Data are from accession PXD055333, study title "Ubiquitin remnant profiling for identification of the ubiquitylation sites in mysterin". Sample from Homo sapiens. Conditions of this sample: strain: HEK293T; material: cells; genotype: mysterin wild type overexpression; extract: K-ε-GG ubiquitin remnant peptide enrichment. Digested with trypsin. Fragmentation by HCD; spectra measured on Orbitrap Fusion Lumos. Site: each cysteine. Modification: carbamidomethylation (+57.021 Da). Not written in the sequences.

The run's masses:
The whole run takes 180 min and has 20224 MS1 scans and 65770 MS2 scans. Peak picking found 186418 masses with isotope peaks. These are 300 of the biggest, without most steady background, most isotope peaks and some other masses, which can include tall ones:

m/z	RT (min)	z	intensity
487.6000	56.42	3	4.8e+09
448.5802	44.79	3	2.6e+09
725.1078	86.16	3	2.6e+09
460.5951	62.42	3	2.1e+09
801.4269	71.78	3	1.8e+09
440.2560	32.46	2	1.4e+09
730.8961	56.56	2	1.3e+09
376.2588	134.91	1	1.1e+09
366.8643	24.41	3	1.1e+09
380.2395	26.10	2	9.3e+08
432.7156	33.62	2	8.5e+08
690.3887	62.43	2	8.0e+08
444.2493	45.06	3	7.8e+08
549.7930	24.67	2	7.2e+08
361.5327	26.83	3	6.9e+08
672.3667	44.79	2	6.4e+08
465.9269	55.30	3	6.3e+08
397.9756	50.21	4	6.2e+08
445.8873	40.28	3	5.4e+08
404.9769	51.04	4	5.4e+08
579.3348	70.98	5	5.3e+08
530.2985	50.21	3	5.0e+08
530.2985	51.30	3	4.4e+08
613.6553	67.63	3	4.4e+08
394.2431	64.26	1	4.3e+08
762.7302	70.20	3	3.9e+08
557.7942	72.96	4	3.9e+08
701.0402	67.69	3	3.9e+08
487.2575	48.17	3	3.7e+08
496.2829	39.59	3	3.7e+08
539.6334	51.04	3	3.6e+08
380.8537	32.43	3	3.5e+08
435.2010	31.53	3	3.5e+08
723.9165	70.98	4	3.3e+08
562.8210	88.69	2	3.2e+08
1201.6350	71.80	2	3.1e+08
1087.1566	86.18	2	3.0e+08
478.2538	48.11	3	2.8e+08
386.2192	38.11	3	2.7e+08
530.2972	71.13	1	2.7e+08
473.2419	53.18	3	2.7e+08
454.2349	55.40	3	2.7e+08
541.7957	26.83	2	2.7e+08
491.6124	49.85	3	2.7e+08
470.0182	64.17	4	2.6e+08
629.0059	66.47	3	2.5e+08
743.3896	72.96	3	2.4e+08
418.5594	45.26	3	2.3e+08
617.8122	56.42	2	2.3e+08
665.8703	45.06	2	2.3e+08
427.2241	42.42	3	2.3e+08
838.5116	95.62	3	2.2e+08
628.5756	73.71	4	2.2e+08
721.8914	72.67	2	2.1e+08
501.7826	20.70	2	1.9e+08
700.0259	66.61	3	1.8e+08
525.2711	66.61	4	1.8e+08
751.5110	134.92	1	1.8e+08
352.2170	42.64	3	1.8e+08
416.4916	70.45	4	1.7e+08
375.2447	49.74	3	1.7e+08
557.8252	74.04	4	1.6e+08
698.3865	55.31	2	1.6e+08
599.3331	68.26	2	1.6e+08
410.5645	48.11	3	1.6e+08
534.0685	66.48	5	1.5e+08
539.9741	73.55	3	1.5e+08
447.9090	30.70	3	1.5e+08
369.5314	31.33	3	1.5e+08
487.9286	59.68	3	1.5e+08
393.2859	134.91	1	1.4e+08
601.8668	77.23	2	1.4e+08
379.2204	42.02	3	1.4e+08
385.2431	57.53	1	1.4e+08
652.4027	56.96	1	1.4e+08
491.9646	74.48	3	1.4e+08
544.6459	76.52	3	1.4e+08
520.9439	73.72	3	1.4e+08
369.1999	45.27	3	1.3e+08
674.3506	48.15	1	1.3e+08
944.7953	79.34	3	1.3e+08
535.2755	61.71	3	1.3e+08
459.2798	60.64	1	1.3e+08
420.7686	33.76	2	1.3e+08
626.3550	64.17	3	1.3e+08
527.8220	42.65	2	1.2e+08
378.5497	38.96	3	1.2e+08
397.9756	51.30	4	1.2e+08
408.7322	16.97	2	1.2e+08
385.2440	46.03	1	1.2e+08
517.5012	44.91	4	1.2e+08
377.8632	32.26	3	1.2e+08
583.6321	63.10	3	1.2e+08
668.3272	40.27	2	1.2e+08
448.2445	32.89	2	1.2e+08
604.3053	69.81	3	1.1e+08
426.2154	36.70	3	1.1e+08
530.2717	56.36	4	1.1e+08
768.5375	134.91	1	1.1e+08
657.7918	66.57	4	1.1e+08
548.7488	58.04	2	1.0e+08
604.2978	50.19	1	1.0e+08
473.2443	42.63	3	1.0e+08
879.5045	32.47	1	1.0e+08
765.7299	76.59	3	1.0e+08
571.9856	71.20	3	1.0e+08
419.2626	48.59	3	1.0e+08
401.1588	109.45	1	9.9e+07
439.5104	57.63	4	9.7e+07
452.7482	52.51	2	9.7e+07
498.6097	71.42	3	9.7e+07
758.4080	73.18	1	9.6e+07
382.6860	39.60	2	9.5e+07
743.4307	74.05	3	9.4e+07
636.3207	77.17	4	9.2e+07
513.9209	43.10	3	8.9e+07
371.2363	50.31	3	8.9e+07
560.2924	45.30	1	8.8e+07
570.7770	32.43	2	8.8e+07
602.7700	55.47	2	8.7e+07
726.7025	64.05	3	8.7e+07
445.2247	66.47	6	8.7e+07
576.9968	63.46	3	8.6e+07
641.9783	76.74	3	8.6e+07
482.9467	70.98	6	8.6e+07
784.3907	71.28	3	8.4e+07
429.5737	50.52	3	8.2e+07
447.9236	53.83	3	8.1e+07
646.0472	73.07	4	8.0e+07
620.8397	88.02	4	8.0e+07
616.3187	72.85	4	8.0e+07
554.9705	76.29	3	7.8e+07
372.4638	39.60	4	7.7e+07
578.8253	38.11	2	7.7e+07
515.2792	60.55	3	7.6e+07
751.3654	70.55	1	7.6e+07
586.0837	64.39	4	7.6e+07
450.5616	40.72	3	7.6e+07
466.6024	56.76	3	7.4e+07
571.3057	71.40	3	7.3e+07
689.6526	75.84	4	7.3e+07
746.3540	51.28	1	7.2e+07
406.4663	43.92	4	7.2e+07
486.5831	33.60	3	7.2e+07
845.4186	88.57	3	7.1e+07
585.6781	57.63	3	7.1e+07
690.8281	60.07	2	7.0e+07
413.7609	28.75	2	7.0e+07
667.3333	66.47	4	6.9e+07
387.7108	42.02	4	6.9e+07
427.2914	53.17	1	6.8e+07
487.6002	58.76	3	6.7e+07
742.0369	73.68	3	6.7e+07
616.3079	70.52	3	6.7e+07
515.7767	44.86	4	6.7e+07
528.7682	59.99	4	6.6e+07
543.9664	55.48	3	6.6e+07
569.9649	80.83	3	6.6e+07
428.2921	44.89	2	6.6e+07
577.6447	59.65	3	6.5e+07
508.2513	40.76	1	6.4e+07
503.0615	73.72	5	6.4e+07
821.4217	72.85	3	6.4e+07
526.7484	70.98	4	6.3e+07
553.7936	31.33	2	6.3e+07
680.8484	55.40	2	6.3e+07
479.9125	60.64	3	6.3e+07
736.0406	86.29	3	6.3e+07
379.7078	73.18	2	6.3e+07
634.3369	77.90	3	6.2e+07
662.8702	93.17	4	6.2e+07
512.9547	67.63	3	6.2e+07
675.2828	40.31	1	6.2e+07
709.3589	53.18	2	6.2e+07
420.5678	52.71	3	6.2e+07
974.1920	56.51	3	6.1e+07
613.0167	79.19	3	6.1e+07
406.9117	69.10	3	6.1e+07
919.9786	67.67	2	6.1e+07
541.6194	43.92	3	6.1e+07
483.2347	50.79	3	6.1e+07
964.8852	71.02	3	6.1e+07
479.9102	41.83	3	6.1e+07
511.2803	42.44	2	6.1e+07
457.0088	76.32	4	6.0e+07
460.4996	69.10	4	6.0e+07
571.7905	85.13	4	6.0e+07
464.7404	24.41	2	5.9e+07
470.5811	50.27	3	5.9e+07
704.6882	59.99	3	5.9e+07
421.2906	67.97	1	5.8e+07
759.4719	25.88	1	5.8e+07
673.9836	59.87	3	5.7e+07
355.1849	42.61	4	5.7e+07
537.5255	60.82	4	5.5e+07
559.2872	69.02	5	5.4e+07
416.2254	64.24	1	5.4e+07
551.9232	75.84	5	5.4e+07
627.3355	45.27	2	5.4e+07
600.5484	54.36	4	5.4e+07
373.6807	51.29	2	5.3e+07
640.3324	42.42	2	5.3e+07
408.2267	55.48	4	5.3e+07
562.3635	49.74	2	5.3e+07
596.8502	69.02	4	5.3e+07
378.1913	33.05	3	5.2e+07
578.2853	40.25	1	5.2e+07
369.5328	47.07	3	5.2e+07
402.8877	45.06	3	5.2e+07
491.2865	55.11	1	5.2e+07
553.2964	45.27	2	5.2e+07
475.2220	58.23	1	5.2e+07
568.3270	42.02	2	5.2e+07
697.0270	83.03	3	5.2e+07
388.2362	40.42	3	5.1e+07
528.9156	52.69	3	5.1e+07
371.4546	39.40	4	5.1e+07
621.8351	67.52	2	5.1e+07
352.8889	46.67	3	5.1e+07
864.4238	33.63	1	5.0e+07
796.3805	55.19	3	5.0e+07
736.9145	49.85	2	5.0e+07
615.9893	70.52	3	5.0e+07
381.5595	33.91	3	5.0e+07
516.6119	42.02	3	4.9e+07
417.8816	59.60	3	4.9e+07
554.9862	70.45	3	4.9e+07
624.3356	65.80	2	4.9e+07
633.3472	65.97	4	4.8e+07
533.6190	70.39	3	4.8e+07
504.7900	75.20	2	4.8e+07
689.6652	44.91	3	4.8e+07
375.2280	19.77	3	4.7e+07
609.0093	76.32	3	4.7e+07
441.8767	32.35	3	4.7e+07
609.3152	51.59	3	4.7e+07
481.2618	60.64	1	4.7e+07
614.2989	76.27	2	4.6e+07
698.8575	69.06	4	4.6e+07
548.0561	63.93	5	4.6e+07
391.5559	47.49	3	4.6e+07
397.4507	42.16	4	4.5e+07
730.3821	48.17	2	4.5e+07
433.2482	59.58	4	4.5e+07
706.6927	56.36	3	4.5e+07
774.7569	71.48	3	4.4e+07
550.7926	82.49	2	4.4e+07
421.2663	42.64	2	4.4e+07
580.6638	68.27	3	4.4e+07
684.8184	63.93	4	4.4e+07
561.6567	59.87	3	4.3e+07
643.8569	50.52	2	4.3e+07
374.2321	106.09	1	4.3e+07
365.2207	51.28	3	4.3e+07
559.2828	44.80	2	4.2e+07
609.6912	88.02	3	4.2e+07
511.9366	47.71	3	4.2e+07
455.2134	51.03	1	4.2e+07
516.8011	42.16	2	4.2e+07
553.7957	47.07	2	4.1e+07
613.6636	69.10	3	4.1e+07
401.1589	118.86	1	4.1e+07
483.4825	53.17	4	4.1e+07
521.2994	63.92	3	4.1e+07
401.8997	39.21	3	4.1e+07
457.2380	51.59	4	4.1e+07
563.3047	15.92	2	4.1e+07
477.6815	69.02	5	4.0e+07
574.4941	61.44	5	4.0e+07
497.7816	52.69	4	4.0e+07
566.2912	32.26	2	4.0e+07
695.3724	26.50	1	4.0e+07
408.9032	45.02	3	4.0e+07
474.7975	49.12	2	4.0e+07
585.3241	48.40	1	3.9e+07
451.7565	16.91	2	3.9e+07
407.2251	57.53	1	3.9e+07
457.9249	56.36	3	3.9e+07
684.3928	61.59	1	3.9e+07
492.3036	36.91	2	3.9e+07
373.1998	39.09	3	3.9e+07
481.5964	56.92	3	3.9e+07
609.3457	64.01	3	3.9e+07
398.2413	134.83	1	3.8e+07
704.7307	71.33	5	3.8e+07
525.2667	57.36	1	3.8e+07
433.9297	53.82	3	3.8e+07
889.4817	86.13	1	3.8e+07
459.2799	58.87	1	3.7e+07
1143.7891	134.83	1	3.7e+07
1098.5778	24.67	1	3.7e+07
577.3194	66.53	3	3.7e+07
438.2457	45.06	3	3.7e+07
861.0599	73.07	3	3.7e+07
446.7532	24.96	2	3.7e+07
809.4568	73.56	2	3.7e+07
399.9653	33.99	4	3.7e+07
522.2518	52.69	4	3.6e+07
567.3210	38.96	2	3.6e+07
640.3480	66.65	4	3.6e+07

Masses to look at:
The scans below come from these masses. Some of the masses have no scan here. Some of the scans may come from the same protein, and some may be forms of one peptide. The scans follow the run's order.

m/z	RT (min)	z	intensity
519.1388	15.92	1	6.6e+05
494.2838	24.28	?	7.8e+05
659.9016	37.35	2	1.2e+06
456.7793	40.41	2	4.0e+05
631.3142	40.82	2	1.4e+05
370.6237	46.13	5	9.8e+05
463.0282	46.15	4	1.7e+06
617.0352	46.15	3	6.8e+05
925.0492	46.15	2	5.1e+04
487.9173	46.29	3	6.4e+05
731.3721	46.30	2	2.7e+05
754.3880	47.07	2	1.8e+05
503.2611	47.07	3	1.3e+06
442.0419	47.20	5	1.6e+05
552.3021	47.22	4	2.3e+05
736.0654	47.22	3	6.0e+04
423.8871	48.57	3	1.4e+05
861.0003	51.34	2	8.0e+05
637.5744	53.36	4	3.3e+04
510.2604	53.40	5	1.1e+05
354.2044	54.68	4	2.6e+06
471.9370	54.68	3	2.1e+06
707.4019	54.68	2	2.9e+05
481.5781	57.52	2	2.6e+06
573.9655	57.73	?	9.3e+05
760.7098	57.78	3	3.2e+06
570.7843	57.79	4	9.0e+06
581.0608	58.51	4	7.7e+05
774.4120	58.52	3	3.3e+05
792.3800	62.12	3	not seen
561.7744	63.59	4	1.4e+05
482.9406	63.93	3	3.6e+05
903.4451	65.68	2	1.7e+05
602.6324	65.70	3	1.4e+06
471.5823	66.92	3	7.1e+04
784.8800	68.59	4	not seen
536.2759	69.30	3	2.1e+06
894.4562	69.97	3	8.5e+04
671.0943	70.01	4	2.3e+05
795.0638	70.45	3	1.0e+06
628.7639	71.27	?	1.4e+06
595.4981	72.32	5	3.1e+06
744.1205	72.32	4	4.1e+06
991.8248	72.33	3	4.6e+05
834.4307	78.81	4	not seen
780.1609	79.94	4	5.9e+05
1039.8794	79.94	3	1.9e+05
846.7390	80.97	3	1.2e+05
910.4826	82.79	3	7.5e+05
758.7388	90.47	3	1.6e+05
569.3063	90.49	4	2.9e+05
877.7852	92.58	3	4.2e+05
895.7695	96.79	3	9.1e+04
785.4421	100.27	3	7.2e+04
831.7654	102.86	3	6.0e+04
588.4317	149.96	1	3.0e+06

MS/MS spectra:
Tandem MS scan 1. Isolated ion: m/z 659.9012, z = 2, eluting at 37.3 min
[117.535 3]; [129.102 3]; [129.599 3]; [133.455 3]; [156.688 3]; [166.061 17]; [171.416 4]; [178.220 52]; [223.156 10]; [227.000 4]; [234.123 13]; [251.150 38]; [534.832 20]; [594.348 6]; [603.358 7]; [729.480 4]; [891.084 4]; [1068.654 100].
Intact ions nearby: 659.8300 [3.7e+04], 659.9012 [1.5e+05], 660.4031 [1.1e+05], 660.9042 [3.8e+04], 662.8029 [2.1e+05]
Ion assignments: 729.480: y5, 1068.654: y8, 534.832: y8^2, 603.358: y9^2, 251.150: b2, 594.348: y9-18^2, 223.156: a2
First choice: IHPELLAKK[GG]R
Assignment confidence: 50%
Alternative assignments: IHPELLAK[GG]KR (prob. 35%)
Localization is not certain.
Protein: Core histone macro-H2A.1 (MACROH2A1, O75367) (or a close relative)

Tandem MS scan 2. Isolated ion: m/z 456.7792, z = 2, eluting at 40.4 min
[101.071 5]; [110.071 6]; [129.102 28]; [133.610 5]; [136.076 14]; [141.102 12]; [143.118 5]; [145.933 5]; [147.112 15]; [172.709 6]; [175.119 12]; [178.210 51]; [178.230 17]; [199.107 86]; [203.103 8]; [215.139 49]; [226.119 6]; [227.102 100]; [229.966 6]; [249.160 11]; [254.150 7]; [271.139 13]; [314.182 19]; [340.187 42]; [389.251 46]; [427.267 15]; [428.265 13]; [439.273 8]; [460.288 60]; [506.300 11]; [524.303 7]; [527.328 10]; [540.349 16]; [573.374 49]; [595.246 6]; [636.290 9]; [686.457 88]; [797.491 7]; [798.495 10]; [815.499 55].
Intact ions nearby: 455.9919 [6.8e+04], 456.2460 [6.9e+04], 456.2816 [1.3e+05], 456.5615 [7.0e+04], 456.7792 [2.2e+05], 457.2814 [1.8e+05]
Ion assignments: 147.112: y1, 389.251: y2, 460.288: y3, 573.374: y4, 686.457: y5, 815.499: y6, 227.102: b2, 340.187: b3, 524.303: b5, 129.102: y1-18, 797.491: y6-18, 506.300: b5-18, 199.107: a2, 314.182: int(AK[GG]), 427.267: int(LAK[GG]), 540.349: int(LLAK[GG])
First choice: PELLAK[GG]K
Assignment confidence: 99%
Alternative assignments: none in contention
Protein: Core histone macro-H2A.1 (MACROH2A1, O75367) (or a close relative)

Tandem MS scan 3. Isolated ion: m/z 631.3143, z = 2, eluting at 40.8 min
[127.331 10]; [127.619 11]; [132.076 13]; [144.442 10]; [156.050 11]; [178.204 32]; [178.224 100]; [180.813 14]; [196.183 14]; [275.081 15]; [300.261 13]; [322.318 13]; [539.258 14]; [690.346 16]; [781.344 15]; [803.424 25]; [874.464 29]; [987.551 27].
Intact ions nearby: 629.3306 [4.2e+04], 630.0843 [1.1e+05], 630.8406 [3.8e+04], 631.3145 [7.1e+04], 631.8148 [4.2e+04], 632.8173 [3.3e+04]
Ion assignments: 690.346: y5, 803.424: y6, 874.464: y7, 987.551: y8, 275.081: b2
First choice: NCLALADDK[GG]K
Assignment confidence: 60%
Alternative assignments: NCLALADDKK[GG] (prob. 30%)
Localization is not certain.
Protein: Core histone macro-H2A.1 (MACROH2A1, O75367)

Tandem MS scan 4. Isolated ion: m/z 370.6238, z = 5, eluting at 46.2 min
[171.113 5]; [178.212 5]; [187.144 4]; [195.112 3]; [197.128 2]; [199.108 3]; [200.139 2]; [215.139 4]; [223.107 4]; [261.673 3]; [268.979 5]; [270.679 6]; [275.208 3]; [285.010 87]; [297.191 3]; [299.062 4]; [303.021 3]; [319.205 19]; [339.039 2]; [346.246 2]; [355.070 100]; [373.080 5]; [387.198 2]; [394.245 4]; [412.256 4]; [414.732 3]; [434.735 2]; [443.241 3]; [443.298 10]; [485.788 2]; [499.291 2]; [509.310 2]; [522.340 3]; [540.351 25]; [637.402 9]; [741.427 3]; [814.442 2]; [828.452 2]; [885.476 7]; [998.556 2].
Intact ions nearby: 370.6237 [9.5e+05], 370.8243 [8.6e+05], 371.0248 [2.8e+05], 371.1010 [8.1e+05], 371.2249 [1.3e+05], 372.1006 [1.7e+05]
Ion assignments: 275.208: y2, 346.246: y3, 443.298: y4, 540.351: y5, 270.679: y5^2, 637.402: y6, 319.205: y6^2, 387.198: b3, 814.442: b7, 885.476: b8, 443.241: b8^2, 998.556: b9, 434.735: b8-17^2, 297.191: int(PAK), 394.245: int(PPAK)
First choice: GSK[GG]GKLEAIITPPPAKK
Assignment confidence: 90%
Alternative assignments: GSKGK[GG]LEAIITPPPAKK (prob. 5%)
Localization is not certain.
Protein: Core histone macro-H2A.1 (MACROH2A1, O75367)

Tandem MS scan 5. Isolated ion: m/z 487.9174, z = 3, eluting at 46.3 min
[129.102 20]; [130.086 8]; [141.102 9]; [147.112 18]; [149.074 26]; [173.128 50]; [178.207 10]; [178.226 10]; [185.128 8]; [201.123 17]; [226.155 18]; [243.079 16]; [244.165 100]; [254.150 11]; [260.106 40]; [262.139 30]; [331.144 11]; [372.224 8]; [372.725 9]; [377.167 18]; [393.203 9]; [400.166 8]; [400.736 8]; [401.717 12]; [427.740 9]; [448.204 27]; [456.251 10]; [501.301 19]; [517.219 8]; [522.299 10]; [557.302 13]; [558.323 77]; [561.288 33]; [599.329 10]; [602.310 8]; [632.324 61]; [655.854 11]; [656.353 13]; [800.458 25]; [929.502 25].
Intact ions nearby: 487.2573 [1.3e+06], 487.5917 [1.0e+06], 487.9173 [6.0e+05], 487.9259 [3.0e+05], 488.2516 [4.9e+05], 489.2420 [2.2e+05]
Ion assignments: 147.112: y1, 262.139: y2, 377.167: y3, 448.204: y4, 561.288: y5, 632.324: y6, 201.123: b2, 557.302: b4, 129.102: y1-18, 130.086: y1-17, 173.128: a2, 517.219: int(K[GG]NC)
First choice: TVK[GG]NCLALADDK
Assignment confidence: 99%
Alternative assignments: none in contention
Protein: Core histone macro-H2A.1 (MACROH2A1, O75367)

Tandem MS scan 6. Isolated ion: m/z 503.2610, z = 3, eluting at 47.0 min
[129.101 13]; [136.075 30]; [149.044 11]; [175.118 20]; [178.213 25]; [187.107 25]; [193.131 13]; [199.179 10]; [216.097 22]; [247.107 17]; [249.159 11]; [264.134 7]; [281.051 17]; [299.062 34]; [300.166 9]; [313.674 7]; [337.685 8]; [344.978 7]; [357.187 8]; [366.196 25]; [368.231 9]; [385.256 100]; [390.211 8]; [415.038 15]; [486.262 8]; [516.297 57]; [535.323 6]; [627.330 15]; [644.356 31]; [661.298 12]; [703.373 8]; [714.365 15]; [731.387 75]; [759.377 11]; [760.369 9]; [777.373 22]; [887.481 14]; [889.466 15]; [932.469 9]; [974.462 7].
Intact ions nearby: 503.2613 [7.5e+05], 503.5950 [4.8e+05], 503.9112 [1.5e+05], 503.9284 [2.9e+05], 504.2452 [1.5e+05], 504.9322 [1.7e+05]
Ion assignments: 175.118: y1, 385.256: y3, 193.131: y3^2, 516.297: y4, 644.356: y5, 731.387: y6, 366.196: y6^2, 887.481: y8, 368.231: y3-17, 627.330: y5-17, 714.365: y6-17, 357.187: y6-18^2, 661.298: b5-17, 759.377: b6-18, 760.369: b6-17, 974.462: b8-18, 264.134: a2, 187.107: int(VS), 216.097: int(SQ), 300.166: int(K[GG]G), 136.075: imm Y
First choice: QYSK[GG]GVSQMPLR
Assignment confidence: 99%
Alternative assignments: none in contention
Protein: Bifunctional purine biosynthesis protein ATIC (ATIC, P31939)

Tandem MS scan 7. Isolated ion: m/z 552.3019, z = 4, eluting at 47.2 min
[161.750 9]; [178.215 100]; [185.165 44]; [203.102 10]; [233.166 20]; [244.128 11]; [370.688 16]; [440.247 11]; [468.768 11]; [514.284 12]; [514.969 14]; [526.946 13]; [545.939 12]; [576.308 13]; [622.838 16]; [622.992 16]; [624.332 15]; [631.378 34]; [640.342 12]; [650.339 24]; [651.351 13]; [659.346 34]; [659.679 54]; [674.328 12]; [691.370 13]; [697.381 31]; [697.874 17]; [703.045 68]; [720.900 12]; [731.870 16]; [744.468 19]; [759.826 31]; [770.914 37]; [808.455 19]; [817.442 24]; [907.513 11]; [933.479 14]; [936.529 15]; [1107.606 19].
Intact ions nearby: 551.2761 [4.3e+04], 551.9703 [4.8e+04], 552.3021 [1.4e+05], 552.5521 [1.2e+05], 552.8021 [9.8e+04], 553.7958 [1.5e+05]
Ion assignments: 631.378: y4, 744.468: y5, 1107.606: y8, 622.838: y9^2, 720.900: y11^2, 703.045: y16^3, 650.339: b11^2, 731.870: b12^2, 185.165: a2
First choice: VLQCHKPVHAEYLEK[GG]LK
Assignment confidence: 85%
Alternative assignments: VLQCHKPVHAEYLEKLK[GG] (prob. 10%)
Localization is not certain.
Protein: Diphosphoinositol polyphosphate phosphohydrolase 3-alpha (NUDT10, Q8NFP7) (or a close relative)

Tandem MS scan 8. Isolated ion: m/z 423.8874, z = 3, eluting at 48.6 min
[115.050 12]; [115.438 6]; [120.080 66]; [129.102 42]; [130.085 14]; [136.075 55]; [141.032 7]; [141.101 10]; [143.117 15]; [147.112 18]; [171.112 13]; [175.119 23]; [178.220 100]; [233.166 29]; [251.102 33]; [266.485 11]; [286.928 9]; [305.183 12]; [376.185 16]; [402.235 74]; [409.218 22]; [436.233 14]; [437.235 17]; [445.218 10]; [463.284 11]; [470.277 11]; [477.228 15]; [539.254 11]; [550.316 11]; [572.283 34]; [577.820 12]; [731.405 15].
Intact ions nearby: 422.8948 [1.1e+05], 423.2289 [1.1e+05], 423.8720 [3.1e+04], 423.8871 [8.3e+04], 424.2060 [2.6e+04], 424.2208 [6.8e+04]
Ion assignments: 147.112: y1, 305.183: y3, 402.235: y4, 731.405: y6, 376.185: b3, 539.254: b4, 129.102: y1-18, 130.085: y1-17, 233.166: a2, 251.102: int(YS), 120.080: imm F, 136.075: imm Y
First choice: LFDYSK[GG]PSAK
Assignment confidence: 99%
Alternative assignments: none in contention
Protein: Cleavage stimulation factor subunit 1 (CSTF1, Q05048)

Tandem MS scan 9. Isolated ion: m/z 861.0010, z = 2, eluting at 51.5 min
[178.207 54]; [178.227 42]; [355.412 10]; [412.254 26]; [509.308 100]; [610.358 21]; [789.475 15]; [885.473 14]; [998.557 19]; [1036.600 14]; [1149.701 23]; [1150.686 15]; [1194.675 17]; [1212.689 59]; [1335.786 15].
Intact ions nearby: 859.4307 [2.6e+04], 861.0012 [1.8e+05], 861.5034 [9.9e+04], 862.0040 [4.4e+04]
Ion assignments: 412.254: y4, 509.308: y5, 610.358: y6, 1036.600: y10, 1149.701: y11, 885.473: b8, 998.557: b9, 1212.689: b11, 1194.675: b11-18
First choice: GSK[GG]GKLEAIITPPPAK
Assignment confidence: 45%
Alternative assignments: GSKGK[GG]LEAIITPPPAK (prob. 45%)
Localization is not certain.
Protein: Core histone macro-H2A.1 (MACROH2A1, O75367)

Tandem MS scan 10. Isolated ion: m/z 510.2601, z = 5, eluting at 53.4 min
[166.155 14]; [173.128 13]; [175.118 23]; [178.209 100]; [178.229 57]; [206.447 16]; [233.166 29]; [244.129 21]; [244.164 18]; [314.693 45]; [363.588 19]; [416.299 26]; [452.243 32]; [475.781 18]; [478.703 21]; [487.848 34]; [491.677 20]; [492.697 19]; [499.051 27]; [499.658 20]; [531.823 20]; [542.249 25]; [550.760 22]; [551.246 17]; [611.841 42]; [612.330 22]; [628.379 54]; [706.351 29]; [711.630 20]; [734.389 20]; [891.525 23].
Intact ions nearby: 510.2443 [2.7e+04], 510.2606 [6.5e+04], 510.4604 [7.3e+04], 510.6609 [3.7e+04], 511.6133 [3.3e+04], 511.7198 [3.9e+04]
Ion assignments: 175.118: y1, 416.299: y3, 628.379: y5, 314.693: y5^2, 531.823: y9^2, 611.841: y10^2
First choice: HYLGHTDCVK[GG]CLAIHPDKIR
Assignment confidence: 90%
Alternative assignments: none in contention
Protein: Echinoderm microtubule-associated protein-like 4 (EML4, Q9HC35)

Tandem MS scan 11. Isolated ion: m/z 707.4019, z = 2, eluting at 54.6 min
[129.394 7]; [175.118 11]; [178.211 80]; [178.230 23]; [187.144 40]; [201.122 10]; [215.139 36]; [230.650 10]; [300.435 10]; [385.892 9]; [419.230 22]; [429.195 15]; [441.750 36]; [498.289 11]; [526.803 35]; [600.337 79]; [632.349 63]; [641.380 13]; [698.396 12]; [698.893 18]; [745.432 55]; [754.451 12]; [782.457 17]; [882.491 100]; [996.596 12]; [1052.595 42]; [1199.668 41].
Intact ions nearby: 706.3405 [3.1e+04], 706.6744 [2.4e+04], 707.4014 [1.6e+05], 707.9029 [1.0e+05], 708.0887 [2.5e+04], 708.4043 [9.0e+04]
Ion assignments: 175.118: y1, 632.349: y4, 745.432: y5, 882.491: y6, 441.750: y6^2, 498.289: y7^2, 1052.595: y8, 526.803: y8^2, 1199.668: y9, 600.337: y9^2, 215.139: b2, 419.230: b4, 782.457: b7, 187.144: a2, 698.396: parent-18^2, 698.893: parent-17^2, 201.122: int(LS)
First choice: TLFGLHLSQK[GG]R
Assignment confidence: 99%
Alternative assignments: none in contention
Protein: Bifunctional purine biosynthesis protein ATIC (ATIC, P31939)

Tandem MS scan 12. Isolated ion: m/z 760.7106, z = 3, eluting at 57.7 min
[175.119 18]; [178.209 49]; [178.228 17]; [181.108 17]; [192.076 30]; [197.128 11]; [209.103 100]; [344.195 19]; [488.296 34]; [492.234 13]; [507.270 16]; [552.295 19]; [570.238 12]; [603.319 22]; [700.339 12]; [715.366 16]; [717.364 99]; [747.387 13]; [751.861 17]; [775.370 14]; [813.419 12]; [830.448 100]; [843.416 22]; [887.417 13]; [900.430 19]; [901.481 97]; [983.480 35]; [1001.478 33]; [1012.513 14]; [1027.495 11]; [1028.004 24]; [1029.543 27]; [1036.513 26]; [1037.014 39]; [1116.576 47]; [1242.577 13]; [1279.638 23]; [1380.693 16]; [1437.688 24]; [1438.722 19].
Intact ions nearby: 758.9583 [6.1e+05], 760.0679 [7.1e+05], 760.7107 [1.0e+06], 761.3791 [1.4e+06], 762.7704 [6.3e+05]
Ion assignments: 175.119: y1, 488.296: y3, 603.319: y4, 717.364: y5, 830.448: y6, 901.481: y7, 1029.543: y8, 1116.576: y9, 1279.638: y10, 1380.693: y11, 1437.688: y12, 1036.513: y17^2, 209.103: b2, 552.295: b5, 715.366: b6, 843.416: b7, 900.430: b8, 1001.478: b9, 700.339: y5-17, 813.419: y6-17, 1012.513: y8-17, 1027.495: y17-18^2, 1028.004: y17-17^2, 983.480: b9-18, 492.234: b9-18^2, 181.108: a2, 197.128: int(PV), 344.195: int(PVF), 1037.014: y17^2+i
First choice: AHPVFYQGTYSQALNDAK[GG]R
Assignment confidence: 99%
Alternative assignments: none in contention
Protein: FAS-associated factor 2 (FAF2, Q96CS3)

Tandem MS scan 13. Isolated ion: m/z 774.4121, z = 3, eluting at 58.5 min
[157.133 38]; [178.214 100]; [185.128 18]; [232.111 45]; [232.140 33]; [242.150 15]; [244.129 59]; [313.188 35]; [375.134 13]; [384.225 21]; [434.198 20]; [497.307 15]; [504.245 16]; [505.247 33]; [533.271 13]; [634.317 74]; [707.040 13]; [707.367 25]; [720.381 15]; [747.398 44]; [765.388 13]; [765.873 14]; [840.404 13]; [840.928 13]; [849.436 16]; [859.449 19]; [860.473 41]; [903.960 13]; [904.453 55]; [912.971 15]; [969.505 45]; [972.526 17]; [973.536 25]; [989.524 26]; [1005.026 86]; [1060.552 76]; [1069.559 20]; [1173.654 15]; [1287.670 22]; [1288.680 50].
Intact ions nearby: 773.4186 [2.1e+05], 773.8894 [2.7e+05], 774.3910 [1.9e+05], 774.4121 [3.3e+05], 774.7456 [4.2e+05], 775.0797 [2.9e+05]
Ion assignments: 232.140: y2, 434.198: y4, 533.271: y5, 634.317: y6, 747.398: y7, 860.473: y8, 989.524: y9, 1060.552: y10, 720.381: y12^2, 912.971: y15^2, 969.505: y16^2, 1005.026: y17^2, 185.128: b2, 313.188: b3, 384.225: b4, 497.307: b5, 903.960: y15-18^2, 904.453: y15-17^2, 157.133: a2, 242.150: int(LQ)
First choice: ALQALQQEHK[GG]AEIITVSDGR
Assignment confidence: 99%
Alternative assignments: none in contention
Protein: Vacuolar protein-sorting-associated protein 25 (VPS25, Q9BRG1)

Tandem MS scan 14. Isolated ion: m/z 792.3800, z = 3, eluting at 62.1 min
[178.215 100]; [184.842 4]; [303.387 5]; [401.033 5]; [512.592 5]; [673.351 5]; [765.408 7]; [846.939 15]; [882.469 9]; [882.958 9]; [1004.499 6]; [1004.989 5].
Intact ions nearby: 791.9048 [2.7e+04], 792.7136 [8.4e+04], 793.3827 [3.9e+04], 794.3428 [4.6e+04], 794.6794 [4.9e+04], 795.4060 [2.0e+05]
Ion assignments: 673.351: y10^2, 765.408: y12^2, 846.939: y13^2, 882.469: y14^2, 1004.499: y16^2
First choice: [Gln->pyro-Glu]-QQQDEAYLASLRADQEK[GG]ER
Assignment confidence: 90%
Alternative assignments: none in contention
Protein: FAS-associated factor 2 (FAF2, Q96CS3)

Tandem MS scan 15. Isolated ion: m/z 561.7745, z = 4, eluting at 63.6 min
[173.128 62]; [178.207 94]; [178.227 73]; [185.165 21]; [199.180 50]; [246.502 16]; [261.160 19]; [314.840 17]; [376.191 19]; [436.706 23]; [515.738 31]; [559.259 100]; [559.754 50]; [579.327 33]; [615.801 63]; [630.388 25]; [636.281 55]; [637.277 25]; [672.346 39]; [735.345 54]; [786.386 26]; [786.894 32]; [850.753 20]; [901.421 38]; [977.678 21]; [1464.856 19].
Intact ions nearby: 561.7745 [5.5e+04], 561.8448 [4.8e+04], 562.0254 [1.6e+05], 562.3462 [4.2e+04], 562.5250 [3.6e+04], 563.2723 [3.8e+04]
Ion assignments: 376.191: y4, 636.281: y6, 735.345: y7, 436.706: y8^2, 515.738: y10^2, 559.259: y11^2, 615.801: y12^2, 672.346: y13^2, 786.386: y15^2, 901.421: b7, 173.128: a2, 786.894: y15^2+i
First choice: SLDK[GG]DPMLLSGTHVMEGSGR
Assignment confidence: 90%
Alternative assignments: none in contention
Protein: Plasma membrane calcium-transporting ATPase 4 (ATP2B4, P23634)

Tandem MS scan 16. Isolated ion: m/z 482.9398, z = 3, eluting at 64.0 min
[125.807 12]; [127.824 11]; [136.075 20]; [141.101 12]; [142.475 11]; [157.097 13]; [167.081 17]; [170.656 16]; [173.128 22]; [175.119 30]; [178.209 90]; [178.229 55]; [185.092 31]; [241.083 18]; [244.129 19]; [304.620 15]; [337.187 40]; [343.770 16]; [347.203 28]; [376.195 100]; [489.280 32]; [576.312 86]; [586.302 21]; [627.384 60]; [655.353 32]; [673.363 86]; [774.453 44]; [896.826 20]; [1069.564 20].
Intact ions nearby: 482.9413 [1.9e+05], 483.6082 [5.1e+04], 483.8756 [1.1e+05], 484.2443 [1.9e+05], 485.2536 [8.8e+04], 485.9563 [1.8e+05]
Ion assignments: 175.119: y1, 376.195: y4, 489.280: y5, 576.312: y6, 673.363: y7, 337.187: y7^2, 627.384: b5, 774.453: b6, 655.353: y7-18, 157.097: int(PS-28), 167.081: int(PS-18), 185.092: int(PS)
First choice: LK[GG]SIAFPSIGSGR
Assignment confidence: 99%
Alternative assignments: none in contention
Protein: Core histone macro-H2A.1 (MACROH2A1, O75367)

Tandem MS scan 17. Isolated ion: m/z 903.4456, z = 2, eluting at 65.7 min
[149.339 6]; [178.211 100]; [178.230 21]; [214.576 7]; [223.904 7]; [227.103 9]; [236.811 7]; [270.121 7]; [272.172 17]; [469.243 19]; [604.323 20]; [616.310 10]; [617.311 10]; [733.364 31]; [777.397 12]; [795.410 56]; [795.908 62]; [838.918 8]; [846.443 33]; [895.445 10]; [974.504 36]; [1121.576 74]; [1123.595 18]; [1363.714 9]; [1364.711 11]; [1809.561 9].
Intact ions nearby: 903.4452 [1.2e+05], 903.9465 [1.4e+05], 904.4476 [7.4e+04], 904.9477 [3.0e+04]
Ion assignments: 272.172: y2, 604.323: y5, 733.364: y6, 846.443: y7, 974.504: y8, 1121.576: y9, 1363.714: y10, 795.410: y12^2, 838.918: y13^2, 227.103: int(PE), 469.243: int(PEK[GG]), 616.310: int(PEK[GG]F), 795.908: y12^2+i, 1364.711: y10+i
First choice: ESPEK[GG]FQIEANFPR
Assignment confidence: 99%
Alternative assignments: none in contention
Protein: FAS-associated factor 2 (FAF2, Q96CS3)

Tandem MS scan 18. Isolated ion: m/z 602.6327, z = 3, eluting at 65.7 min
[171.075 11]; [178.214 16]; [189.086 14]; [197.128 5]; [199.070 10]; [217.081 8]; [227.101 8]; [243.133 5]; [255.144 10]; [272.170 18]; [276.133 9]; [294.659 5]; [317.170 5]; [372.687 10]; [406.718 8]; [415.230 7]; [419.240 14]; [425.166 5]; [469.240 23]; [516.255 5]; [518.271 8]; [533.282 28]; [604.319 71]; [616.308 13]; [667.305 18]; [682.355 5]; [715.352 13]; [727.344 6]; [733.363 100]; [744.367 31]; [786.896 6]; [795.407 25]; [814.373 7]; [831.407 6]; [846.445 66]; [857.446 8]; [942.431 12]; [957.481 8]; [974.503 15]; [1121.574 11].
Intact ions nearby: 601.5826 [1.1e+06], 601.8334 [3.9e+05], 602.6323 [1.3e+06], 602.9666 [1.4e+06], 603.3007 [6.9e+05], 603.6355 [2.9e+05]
Same neutral mass as scan 17, in a different charge state and at about the same time. Recurring here: scan 17's y2, y5, y6, y7, y8, y9 and y12^2.
Ion assignments: 272.170: y2, 419.240: y3, 533.282: y4, 604.319: y5, 733.363: y6, 846.445: y7, 974.503: y8, 1121.574: y9, 682.355: y10^2, 795.407: y12^2, 217.081: b2, 255.144: y2-17, 516.255: y4-17, 715.352: y6-18, 957.481: y8-17, 786.896: y12-17^2, 199.070: b2-18, 425.166: b4-18, 667.305: b5-18, 814.373: b6-18, 942.431: b7-18, 189.086: a2, 227.101: int(PE), 243.133: int(IE), 276.133: int(FQ), 469.240: int(PEK[GG]), 518.271: int(K[GG]FQ), 616.308: int(PEK[GG]F), 744.367: int(PEK[GG]FQ), 857.446: int(PEK[GG]FQI)
First choice: ESPEK[GG]FQIEANFPR
Assignment confidence: 99%
Alternative assignments: none in contention
Protein: FAS-associated factor 2 (FAF2, Q96CS3)

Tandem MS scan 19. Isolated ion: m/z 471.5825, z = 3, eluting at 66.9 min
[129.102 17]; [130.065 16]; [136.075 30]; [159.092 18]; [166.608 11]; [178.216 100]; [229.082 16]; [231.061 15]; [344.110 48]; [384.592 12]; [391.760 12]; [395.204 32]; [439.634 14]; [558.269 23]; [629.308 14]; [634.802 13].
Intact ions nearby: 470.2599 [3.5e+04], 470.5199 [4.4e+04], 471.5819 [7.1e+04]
Ion assignments: 395.204: y3, 558.269: y4, 629.308: y5, 136.075: imm Y, 159.092: imm W
First choice: LK[GG]LEWAYGYR
Assignment confidence: 90%
Alternative assignments: none in contention
Protein: Echinoderm microtubule-associated protein-like 4 (EML4, Q9HC35)

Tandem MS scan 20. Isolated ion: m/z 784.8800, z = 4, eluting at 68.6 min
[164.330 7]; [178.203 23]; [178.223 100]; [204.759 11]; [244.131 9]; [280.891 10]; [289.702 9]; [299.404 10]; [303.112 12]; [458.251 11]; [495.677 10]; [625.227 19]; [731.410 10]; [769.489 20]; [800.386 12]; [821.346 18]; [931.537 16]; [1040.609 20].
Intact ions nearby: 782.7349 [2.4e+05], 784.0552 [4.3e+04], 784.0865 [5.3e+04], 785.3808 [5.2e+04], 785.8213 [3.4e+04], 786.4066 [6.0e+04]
Ion assignments: 731.410: y5, 931.537: y7, 625.227: b5, 821.346: b7
First choice: HQDDEPVNSQYFQTTSTNLSLSNK[GG]IR
Assignment confidence: 60%
Alternative assignments: none in contention
Protein: RPA-related protein RADX (RADX, Q6NSI4), if the peptide is right

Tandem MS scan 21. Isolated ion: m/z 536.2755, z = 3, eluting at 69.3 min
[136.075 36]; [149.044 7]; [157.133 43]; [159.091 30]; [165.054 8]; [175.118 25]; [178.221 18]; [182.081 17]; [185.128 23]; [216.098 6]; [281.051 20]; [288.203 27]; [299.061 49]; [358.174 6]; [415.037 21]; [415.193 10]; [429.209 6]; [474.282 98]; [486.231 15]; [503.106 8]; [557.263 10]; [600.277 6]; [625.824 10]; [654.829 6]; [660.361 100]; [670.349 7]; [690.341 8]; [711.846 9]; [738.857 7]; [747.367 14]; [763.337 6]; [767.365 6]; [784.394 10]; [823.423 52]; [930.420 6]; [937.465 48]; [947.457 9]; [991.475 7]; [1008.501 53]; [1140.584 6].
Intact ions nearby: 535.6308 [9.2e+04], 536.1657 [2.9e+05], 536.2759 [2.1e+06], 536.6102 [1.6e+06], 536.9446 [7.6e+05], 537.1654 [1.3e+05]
Ion assignments: 175.118: y1, 288.203: y2, 474.282: y3, 660.361: y4, 823.423: y5, 937.465: y6, 1008.501: y7, 625.824: y8^2, 711.846: y10^2, 747.367: y11^2, 185.128: b2, 670.349: b6, 784.394: b7, 947.457: b8, 991.475: y7-17, 738.857: y11-17^2, 767.365: b7-17, 157.133: a2, 358.174: int(DK[GG]), 415.193: int(GDK[GG]), 429.209: int(DK[GG]A), 486.231: int(AGDK[GG]), 136.075: imm Y, 159.091: imm W
First choice: LAGDK[GG]ANYWWLR
Assignment confidence: 99%
Alternative assignments: none in contention
Protein: Bifunctional purine biosynthesis protein ATIC (ATIC, P31939)

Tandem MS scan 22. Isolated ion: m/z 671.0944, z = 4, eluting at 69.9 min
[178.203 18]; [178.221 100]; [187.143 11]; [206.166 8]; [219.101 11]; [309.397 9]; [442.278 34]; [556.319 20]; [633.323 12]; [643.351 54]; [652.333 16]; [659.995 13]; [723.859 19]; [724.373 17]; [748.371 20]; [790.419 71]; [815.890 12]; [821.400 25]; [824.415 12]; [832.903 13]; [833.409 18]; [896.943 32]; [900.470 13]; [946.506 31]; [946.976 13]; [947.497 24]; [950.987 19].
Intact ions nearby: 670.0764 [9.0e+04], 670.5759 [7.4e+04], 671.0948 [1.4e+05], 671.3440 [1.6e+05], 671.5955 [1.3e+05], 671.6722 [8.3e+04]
Ion assignments: 442.278: y4, 556.319: y5, 643.351: y6, 790.419: y7, 946.506: y9, 748.371: b7, 723.859: b12^2, 832.903: b14^2, 896.943: b16^2, 833.409: b14^2+i
First choice: RTGASFQK[GG]AQQEFAAGVFSNPAVR
Assignment confidence: 90%
Alternative assignments: none in contention
Protein: Secretory carrier-associated membrane protein 3 (SCAMP3, O14828)

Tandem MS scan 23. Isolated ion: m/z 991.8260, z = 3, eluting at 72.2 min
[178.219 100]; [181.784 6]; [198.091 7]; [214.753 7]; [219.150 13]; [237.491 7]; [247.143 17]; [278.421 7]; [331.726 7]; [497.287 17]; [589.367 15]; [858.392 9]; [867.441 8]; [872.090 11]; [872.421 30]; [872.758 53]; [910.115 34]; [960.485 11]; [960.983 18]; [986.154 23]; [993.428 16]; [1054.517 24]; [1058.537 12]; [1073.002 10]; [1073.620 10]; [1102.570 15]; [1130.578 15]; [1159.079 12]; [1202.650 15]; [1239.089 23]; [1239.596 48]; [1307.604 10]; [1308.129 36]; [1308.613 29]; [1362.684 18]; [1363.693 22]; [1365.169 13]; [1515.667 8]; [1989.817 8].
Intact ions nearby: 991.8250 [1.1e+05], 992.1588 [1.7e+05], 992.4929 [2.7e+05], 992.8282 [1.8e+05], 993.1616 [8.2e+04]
Ion assignments: 589.367: y4, 1073.620: y8, 1202.650: y9, 1362.684: y10, 867.441: y14^2, 960.485: y15^2, 1058.537: y17^2, 1159.079: y19^2, 1239.089: y20^2, 1307.604: y21^2, 247.143: b2, 497.287: b4, 858.392: b7, 1054.517: b9, 219.150: a2, 986.154: parent-17^3, 960.983: y15^2+i, 1239.596: y20^2+i, 1363.693: y10+i
First choice: FVIHCNSPVWGADKCEELLEK[GG]TVK
Assignment confidence: 90%
Alternative assignments: none in contention
Protein: Core histone macro-H2A.1 (MACROH2A1, O75367)

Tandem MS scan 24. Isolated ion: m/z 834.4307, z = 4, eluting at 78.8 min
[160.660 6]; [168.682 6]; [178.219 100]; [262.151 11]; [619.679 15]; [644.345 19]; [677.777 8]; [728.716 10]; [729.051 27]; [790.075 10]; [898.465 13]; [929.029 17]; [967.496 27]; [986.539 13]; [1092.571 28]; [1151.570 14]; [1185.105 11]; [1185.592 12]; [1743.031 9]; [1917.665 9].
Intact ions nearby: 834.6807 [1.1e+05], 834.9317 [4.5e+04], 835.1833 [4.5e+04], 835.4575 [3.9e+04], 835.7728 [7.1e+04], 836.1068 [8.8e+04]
Ion assignments: 262.151: y2, 929.029: y15^2, 619.679: y15^3, 986.539: y16^2, 1092.571: y18^2, 728.716: y18^3, 790.075: y20^3, 644.345: b5, 967.496: b8, 1151.570: b10
First choice: KLECLPPEPSPDDPESVK[GG]IIFKLPNDSR
Assignment confidence: 45%
Alternative assignments: KLECLPPEPSPDDPESVKIIFK[GG]LPNDSR (prob. 10%)
Localization is not certain.
Protein: FAS-associated factor 2 (FAF2, Q96CS3), if the peptide is right

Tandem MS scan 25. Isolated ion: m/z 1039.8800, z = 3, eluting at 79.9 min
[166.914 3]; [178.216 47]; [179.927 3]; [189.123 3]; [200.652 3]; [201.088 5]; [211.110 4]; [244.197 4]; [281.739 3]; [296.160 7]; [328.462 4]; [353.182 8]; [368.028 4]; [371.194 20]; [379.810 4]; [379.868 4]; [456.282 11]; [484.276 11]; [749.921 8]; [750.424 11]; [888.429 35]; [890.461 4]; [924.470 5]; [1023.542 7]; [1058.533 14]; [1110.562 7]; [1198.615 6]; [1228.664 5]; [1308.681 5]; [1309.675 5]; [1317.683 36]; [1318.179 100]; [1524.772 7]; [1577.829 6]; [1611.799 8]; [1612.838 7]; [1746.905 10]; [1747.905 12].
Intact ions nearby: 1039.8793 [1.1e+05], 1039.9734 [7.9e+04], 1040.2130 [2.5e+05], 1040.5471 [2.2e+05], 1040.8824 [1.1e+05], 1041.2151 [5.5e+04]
Ion assignments: 888.429: y8, 1058.533: y10, 1228.664: y12, 1524.772: y16, 1611.799: y17, 924.470: y19^2, 1317.683: y26^2, 201.088: b2, 371.194: b4, 484.276: b5, 1110.562: y21-17^2, 1308.681: y26-18^2, 296.160: b3-18, 353.182: b4-18, 456.282: a5, 1318.179: y26^2+i
First choice: EALGIPAAASFK[GG]HVSPAGAAVGIPLSEDEAK
Assignment confidence: 90%
Alternative assignments: none in contention
Protein: Bifunctional purine biosynthesis protein ATIC (ATIC, P31939)

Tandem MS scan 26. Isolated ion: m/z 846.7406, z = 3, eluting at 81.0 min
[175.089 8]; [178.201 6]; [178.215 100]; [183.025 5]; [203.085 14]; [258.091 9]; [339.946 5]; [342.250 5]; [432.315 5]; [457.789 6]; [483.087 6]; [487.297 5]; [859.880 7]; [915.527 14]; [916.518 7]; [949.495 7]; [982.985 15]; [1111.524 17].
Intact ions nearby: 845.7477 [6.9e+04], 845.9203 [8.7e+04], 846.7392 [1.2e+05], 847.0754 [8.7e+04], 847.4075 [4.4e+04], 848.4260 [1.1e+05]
Ion assignments: 487.297: y4, 915.527: y8, 982.985: y16^2, 1111.524: y18^2, 203.085: b2, 175.089: a2
First choice: AMLPCPDYDTDTK[GG]TVLDQALR at M+1
Assignment confidence: 90%
Alternative assignments: none in contention
Protein: Activating signal cointegrator 1 complex subunit 3 (ASCC3, Q8N3C0)

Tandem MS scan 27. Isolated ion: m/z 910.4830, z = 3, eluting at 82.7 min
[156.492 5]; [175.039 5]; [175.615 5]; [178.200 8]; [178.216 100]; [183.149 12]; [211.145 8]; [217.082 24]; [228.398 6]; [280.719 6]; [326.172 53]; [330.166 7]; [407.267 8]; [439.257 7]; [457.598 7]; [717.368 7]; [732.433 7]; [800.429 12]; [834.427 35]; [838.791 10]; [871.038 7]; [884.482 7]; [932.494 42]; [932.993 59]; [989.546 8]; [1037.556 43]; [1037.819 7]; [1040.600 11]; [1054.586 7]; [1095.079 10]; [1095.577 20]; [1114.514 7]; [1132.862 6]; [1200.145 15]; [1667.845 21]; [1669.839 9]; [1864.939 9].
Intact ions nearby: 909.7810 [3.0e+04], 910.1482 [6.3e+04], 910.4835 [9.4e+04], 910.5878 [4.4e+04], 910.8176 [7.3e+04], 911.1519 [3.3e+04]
Ion assignments: -
First choice: no peptide assigned

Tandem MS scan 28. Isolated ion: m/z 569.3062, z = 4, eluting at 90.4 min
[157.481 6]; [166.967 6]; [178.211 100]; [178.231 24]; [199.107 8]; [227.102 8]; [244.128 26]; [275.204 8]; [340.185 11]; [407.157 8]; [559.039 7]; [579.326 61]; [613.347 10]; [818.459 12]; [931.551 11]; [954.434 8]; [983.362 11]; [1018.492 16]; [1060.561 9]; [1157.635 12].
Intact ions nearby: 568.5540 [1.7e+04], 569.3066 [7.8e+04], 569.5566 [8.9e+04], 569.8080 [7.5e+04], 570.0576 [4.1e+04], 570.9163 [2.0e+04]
Ion assignments: 275.204: y2, 818.459: y7, 931.551: y8, 1157.635: y10, 579.326: y10^2, 613.347: b4, 1018.492: b7, 340.185: int(PEL)
First choice: WK[GG]ALFEEVPELLTEAEKK
Assignment confidence: 90%
Alternative assignments: none in contention
Protein: Bifunctional purine biosynthesis protein ATIC (ATIC, P31939)

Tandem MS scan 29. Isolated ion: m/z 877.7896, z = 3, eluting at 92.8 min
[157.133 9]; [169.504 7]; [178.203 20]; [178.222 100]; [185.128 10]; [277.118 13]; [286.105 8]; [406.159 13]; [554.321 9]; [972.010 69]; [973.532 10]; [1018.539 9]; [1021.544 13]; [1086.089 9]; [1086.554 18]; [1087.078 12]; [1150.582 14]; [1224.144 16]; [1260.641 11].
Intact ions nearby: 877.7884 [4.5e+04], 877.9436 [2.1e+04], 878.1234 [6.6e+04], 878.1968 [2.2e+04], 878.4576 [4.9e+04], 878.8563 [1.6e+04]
Ion assignments: 1260.641: y9, 972.010: y15^2, 1021.544: y16^2, 1150.582: y18^2, 185.128: b2, 157.133: a2, 406.159: int(FEE), 554.321: int(PELLT)
First choice: ALFEEVPELLTEAEK[GG]KEWVEK
Assignment confidence: 45%
Alternative assignments: ALFEEVPELLTEAEKK[GG]EWVEK (prob. 40%); ALFEEVPELLTEAEKKEWVEK[GG] (prob. 5%)
Localization is not certain.
Protein: Bifunctional purine biosynthesis protein ATIC (ATIC, P31939)

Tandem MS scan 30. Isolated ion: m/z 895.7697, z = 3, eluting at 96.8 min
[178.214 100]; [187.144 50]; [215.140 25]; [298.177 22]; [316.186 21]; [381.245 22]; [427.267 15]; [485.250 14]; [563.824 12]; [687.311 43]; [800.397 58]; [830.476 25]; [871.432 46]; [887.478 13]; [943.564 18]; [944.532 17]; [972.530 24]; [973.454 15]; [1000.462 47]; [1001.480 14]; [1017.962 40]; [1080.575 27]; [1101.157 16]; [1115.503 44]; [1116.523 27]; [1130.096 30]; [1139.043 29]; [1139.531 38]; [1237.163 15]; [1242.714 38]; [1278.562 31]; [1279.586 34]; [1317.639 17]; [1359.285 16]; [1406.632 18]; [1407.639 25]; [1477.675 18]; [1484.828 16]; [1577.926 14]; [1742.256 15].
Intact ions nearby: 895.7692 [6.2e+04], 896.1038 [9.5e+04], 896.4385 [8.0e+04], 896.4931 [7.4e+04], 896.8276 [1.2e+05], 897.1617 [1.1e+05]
Ion assignments: 485.250: y3, 687.311: y5, 800.397: y6, 871.432: y7, 1000.462: y8, 1115.503: y9, 1278.562: y10, 1406.632: y11, 1477.675: y12, 1017.962: y17^2, 1139.043: y18^2, 973.454: y16-18^2, 427.267: int(ALK[GG]), 1407.639: y11+i
First choice: [Gln->pyro-Glu]-QLALK[GG]AFTHTAQYDEAISDYFR
Assignment confidence: 99%
Alternative assignments: none in contention
Protein: Bifunctional purine biosynthesis protein ATIC (ATIC, P31939)

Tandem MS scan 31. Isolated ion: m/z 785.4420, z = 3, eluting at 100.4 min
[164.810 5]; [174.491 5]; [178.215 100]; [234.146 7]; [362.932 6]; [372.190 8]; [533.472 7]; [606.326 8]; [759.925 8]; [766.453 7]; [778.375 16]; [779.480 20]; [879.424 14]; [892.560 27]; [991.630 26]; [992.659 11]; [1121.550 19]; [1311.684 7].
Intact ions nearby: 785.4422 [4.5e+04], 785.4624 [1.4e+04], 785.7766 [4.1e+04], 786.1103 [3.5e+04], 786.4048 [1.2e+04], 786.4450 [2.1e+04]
Ion assignments: 234.146: y2, 606.326: y5, 778.375: y7, 879.424: y8, 1121.550: y10, 779.480: b7, 892.560: b8, 991.630: b9, 372.190: int(K[GG]E)
First choice: RLEPLGIIVK[GG]ELTGDMQLSK
Assignment confidence: 90%
Alternative assignments: none in contention
Protein: Activating signal cointegrator 1 complex subunit 3 (ASCC3, Q8N3C0)

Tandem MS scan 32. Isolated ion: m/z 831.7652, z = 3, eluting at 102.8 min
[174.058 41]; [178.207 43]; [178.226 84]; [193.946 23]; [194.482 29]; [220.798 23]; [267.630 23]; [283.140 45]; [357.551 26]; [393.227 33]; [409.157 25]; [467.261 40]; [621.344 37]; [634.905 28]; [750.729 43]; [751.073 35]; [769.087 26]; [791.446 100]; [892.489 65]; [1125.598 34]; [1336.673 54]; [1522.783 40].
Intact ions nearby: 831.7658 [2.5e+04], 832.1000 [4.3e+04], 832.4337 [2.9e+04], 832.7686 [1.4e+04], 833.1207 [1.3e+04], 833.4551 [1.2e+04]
Ion assignments: 393.227: y3, 621.344: y5, 791.446: y7, 892.489: y8, 1336.673: y11, 1522.783: y13, 174.058: b1, 283.140: int(PGQ), 467.261: int(PGQLA)
First choice: [Acetyl]-MAPGQLALFSVSDK[GG]TGLVEFAR
Assignment confidence: 90%
Alternative assignments: none in contention
Protein: Bifunctional purine biosynthesis protein ATIC (ATIC, P31939)

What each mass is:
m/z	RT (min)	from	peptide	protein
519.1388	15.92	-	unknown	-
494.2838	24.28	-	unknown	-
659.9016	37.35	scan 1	IHPELLAKK[GG]R (site uncertain)	MACROH2A1 (or a close relative)
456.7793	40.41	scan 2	PELLAK[GG]K	MACROH2A1 (or a close relative)
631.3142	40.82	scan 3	NCLALADDK[GG]K (site uncertain)	MACROH2A1
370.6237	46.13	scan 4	GSK[GG]GKLEAIITPPPAKK (site uncertain)	MACROH2A1
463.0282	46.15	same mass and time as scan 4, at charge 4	GSK[GG]GKLEAIITPPPAKK (site uncertain)	MACROH2A1
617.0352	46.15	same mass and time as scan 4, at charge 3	GSK[GG]GKLEAIITPPPAKK (site uncertain)	MACROH2A1
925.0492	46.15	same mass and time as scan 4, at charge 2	GSK[GG]GKLEAIITPPPAKK (site uncertain)	MACROH2A1
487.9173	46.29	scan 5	TVK[GG]NCLALADDK	MACROH2A1
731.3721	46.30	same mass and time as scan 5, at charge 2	TVK[GG]NCLALADDK	MACROH2A1
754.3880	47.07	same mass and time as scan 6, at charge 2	QYSK[GG]GVSQMPLR	ATIC
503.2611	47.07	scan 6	QYSK[GG]GVSQMPLR	ATIC
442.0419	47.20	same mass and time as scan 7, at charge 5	VLQCHKPVHAEYLEK[GG]LK (site uncertain)	NUDT10 (or a close relative)
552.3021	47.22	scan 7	VLQCHKPVHAEYLEK[GG]LK (site uncertain)	NUDT10 (or a close relative)
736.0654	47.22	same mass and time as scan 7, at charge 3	VLQCHKPVHAEYLEK[GG]LK (site uncertain)	NUDT10 (or a close relative)
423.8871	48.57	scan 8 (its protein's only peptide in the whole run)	LFDYSK[GG]PSAK	CSTF1 (rests on one peptide)
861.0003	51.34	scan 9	GSK[GG]GKLEAIITPPPAK (site uncertain)	MACROH2A1
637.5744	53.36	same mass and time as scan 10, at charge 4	HYLGHTDCVK[GG]CLAIHPDKIR	EML4
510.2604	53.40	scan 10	HYLGHTDCVK[GG]CLAIHPDKIR	EML4
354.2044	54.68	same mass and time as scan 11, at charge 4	TLFGLHLSQK[GG]R	ATIC
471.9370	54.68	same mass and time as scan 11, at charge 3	TLFGLHLSQK[GG]R	ATIC
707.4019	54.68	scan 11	TLFGLHLSQK[GG]R	ATIC
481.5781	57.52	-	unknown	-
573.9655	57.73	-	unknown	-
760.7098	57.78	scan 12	AHPVFYQGTYSQALNDAK[GG]R	FAF2
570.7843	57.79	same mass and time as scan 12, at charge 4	AHPVFYQGTYSQALNDAK[GG]R	FAF2
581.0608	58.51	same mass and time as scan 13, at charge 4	ALQALQQEHK[GG]AEIITVSDGR	VPS25
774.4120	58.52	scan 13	ALQALQQEHK[GG]AEIITVSDGR	VPS25
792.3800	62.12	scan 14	[Gln->pyro-Glu]-QQQDEAYLASLRADQEK[GG]ER	FAF2
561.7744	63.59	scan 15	SLDK[GG]DPMLLSGTHVMEGSGR	ATP2B4
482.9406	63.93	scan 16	LK[GG]SIAFPSIGSGR	MACROH2A1
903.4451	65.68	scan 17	ESPEK[GG]FQIEANFPR	FAF2
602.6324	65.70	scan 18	ESPEK[GG]FQIEANFPR	FAF2
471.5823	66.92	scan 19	LK[GG]LEWAYGYR	EML4
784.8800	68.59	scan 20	HQDDEPVNSQYFQTTSTNLSLSNK[GG]IR (uncertain)	RADX, if the peptide is right
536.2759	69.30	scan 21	LAGDK[GG]ANYWWLR	ATIC
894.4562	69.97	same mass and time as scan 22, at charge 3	RTGASFQK[GG]AQQEFAAGVFSNPAVR	SCAMP3
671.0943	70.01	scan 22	RTGASFQK[GG]AQQEFAAGVFSNPAVR	SCAMP3
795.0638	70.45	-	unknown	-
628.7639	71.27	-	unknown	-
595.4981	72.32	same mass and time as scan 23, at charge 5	FVIHCNSPVWGADKCEELLEK[GG]TVK	MACROH2A1
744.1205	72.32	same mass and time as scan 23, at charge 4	FVIHCNSPVWGADKCEELLEK[GG]TVK	MACROH2A1
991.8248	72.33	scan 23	FVIHCNSPVWGADKCEELLEK[GG]TVK	MACROH2A1
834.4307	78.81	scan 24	KLECLPPEPSPDDPESVK[GG]IIFKLPNDSR (only a guess)	FAF2, if the peptide is right
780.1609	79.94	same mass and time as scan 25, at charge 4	EALGIPAAASFK[GG]HVSPAGAAVGIPLSEDEAK	ATIC
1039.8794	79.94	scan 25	EALGIPAAASFK[GG]HVSPAGAAVGIPLSEDEAK	ATIC
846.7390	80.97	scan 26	AMLPCPDYDTDTK[GG]TVLDQALR at M+1	ASCC3
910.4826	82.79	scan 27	unknown	-
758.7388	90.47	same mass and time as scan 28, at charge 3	WK[GG]ALFEEVPELLTEAEKK	ATIC
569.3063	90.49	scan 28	WK[GG]ALFEEVPELLTEAEKK	ATIC
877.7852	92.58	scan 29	ALFEEVPELLTEAEK[GG]KEWVEK (site uncertain)	ATIC
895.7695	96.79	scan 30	[Gln->pyro-Glu]-QLALK[GG]AFTHTAQYDEAISDYFR	ATIC
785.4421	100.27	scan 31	RLEPLGIIVK[GG]ELTGDMQLSK	ASCC3
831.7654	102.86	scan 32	[Acetyl]-MAPGQLALFSVSDK[GG]TGLVEFAR	ATIC
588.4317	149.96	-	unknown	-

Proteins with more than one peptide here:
- Scans 1, 2, 3, 4, 5, 9, 16 and 23: 8 peptides of Core histone macro-H2A.1 (MACROH2A1, O75367). These scans cover residues 109-135 and 269-315 of its 369 residues. 2 of the peptides could also come from a close relative.
- Scans 6, 11, 21, 25, 28, 29, 30 and 32: 8 peptides of Bifunctional purine biosynthesis protein ATIC (ATIC, P31939). These scans cover residues 1-22, 173-194, 196-207, 255-285, 380-390, 457-468 and 508-530 of its 592 residues.
- Scans 10 and 19: 2 peptides of Echinoderm microtubule-associated protein-like 4 (EML4, Q9HC35). These scans cover residues 259-268 and 304-323 of its 981 residues.
- Scans 12, 14, 17 and 18: 3 peptides of FAS-associated factor 2 (FAF2, Q96CS3). These scans cover residues 150-168, 291-309 and 396-409 of its 445 residues. Scan 24 may belong here too.
- Scans 26 and 31: 2 peptides of Activating signal cointegrator 1 complex subunit 3 (ASCC3, Q8N3C0). These scans cover residues 553-572 and 1902-1922 of its 2202 residues.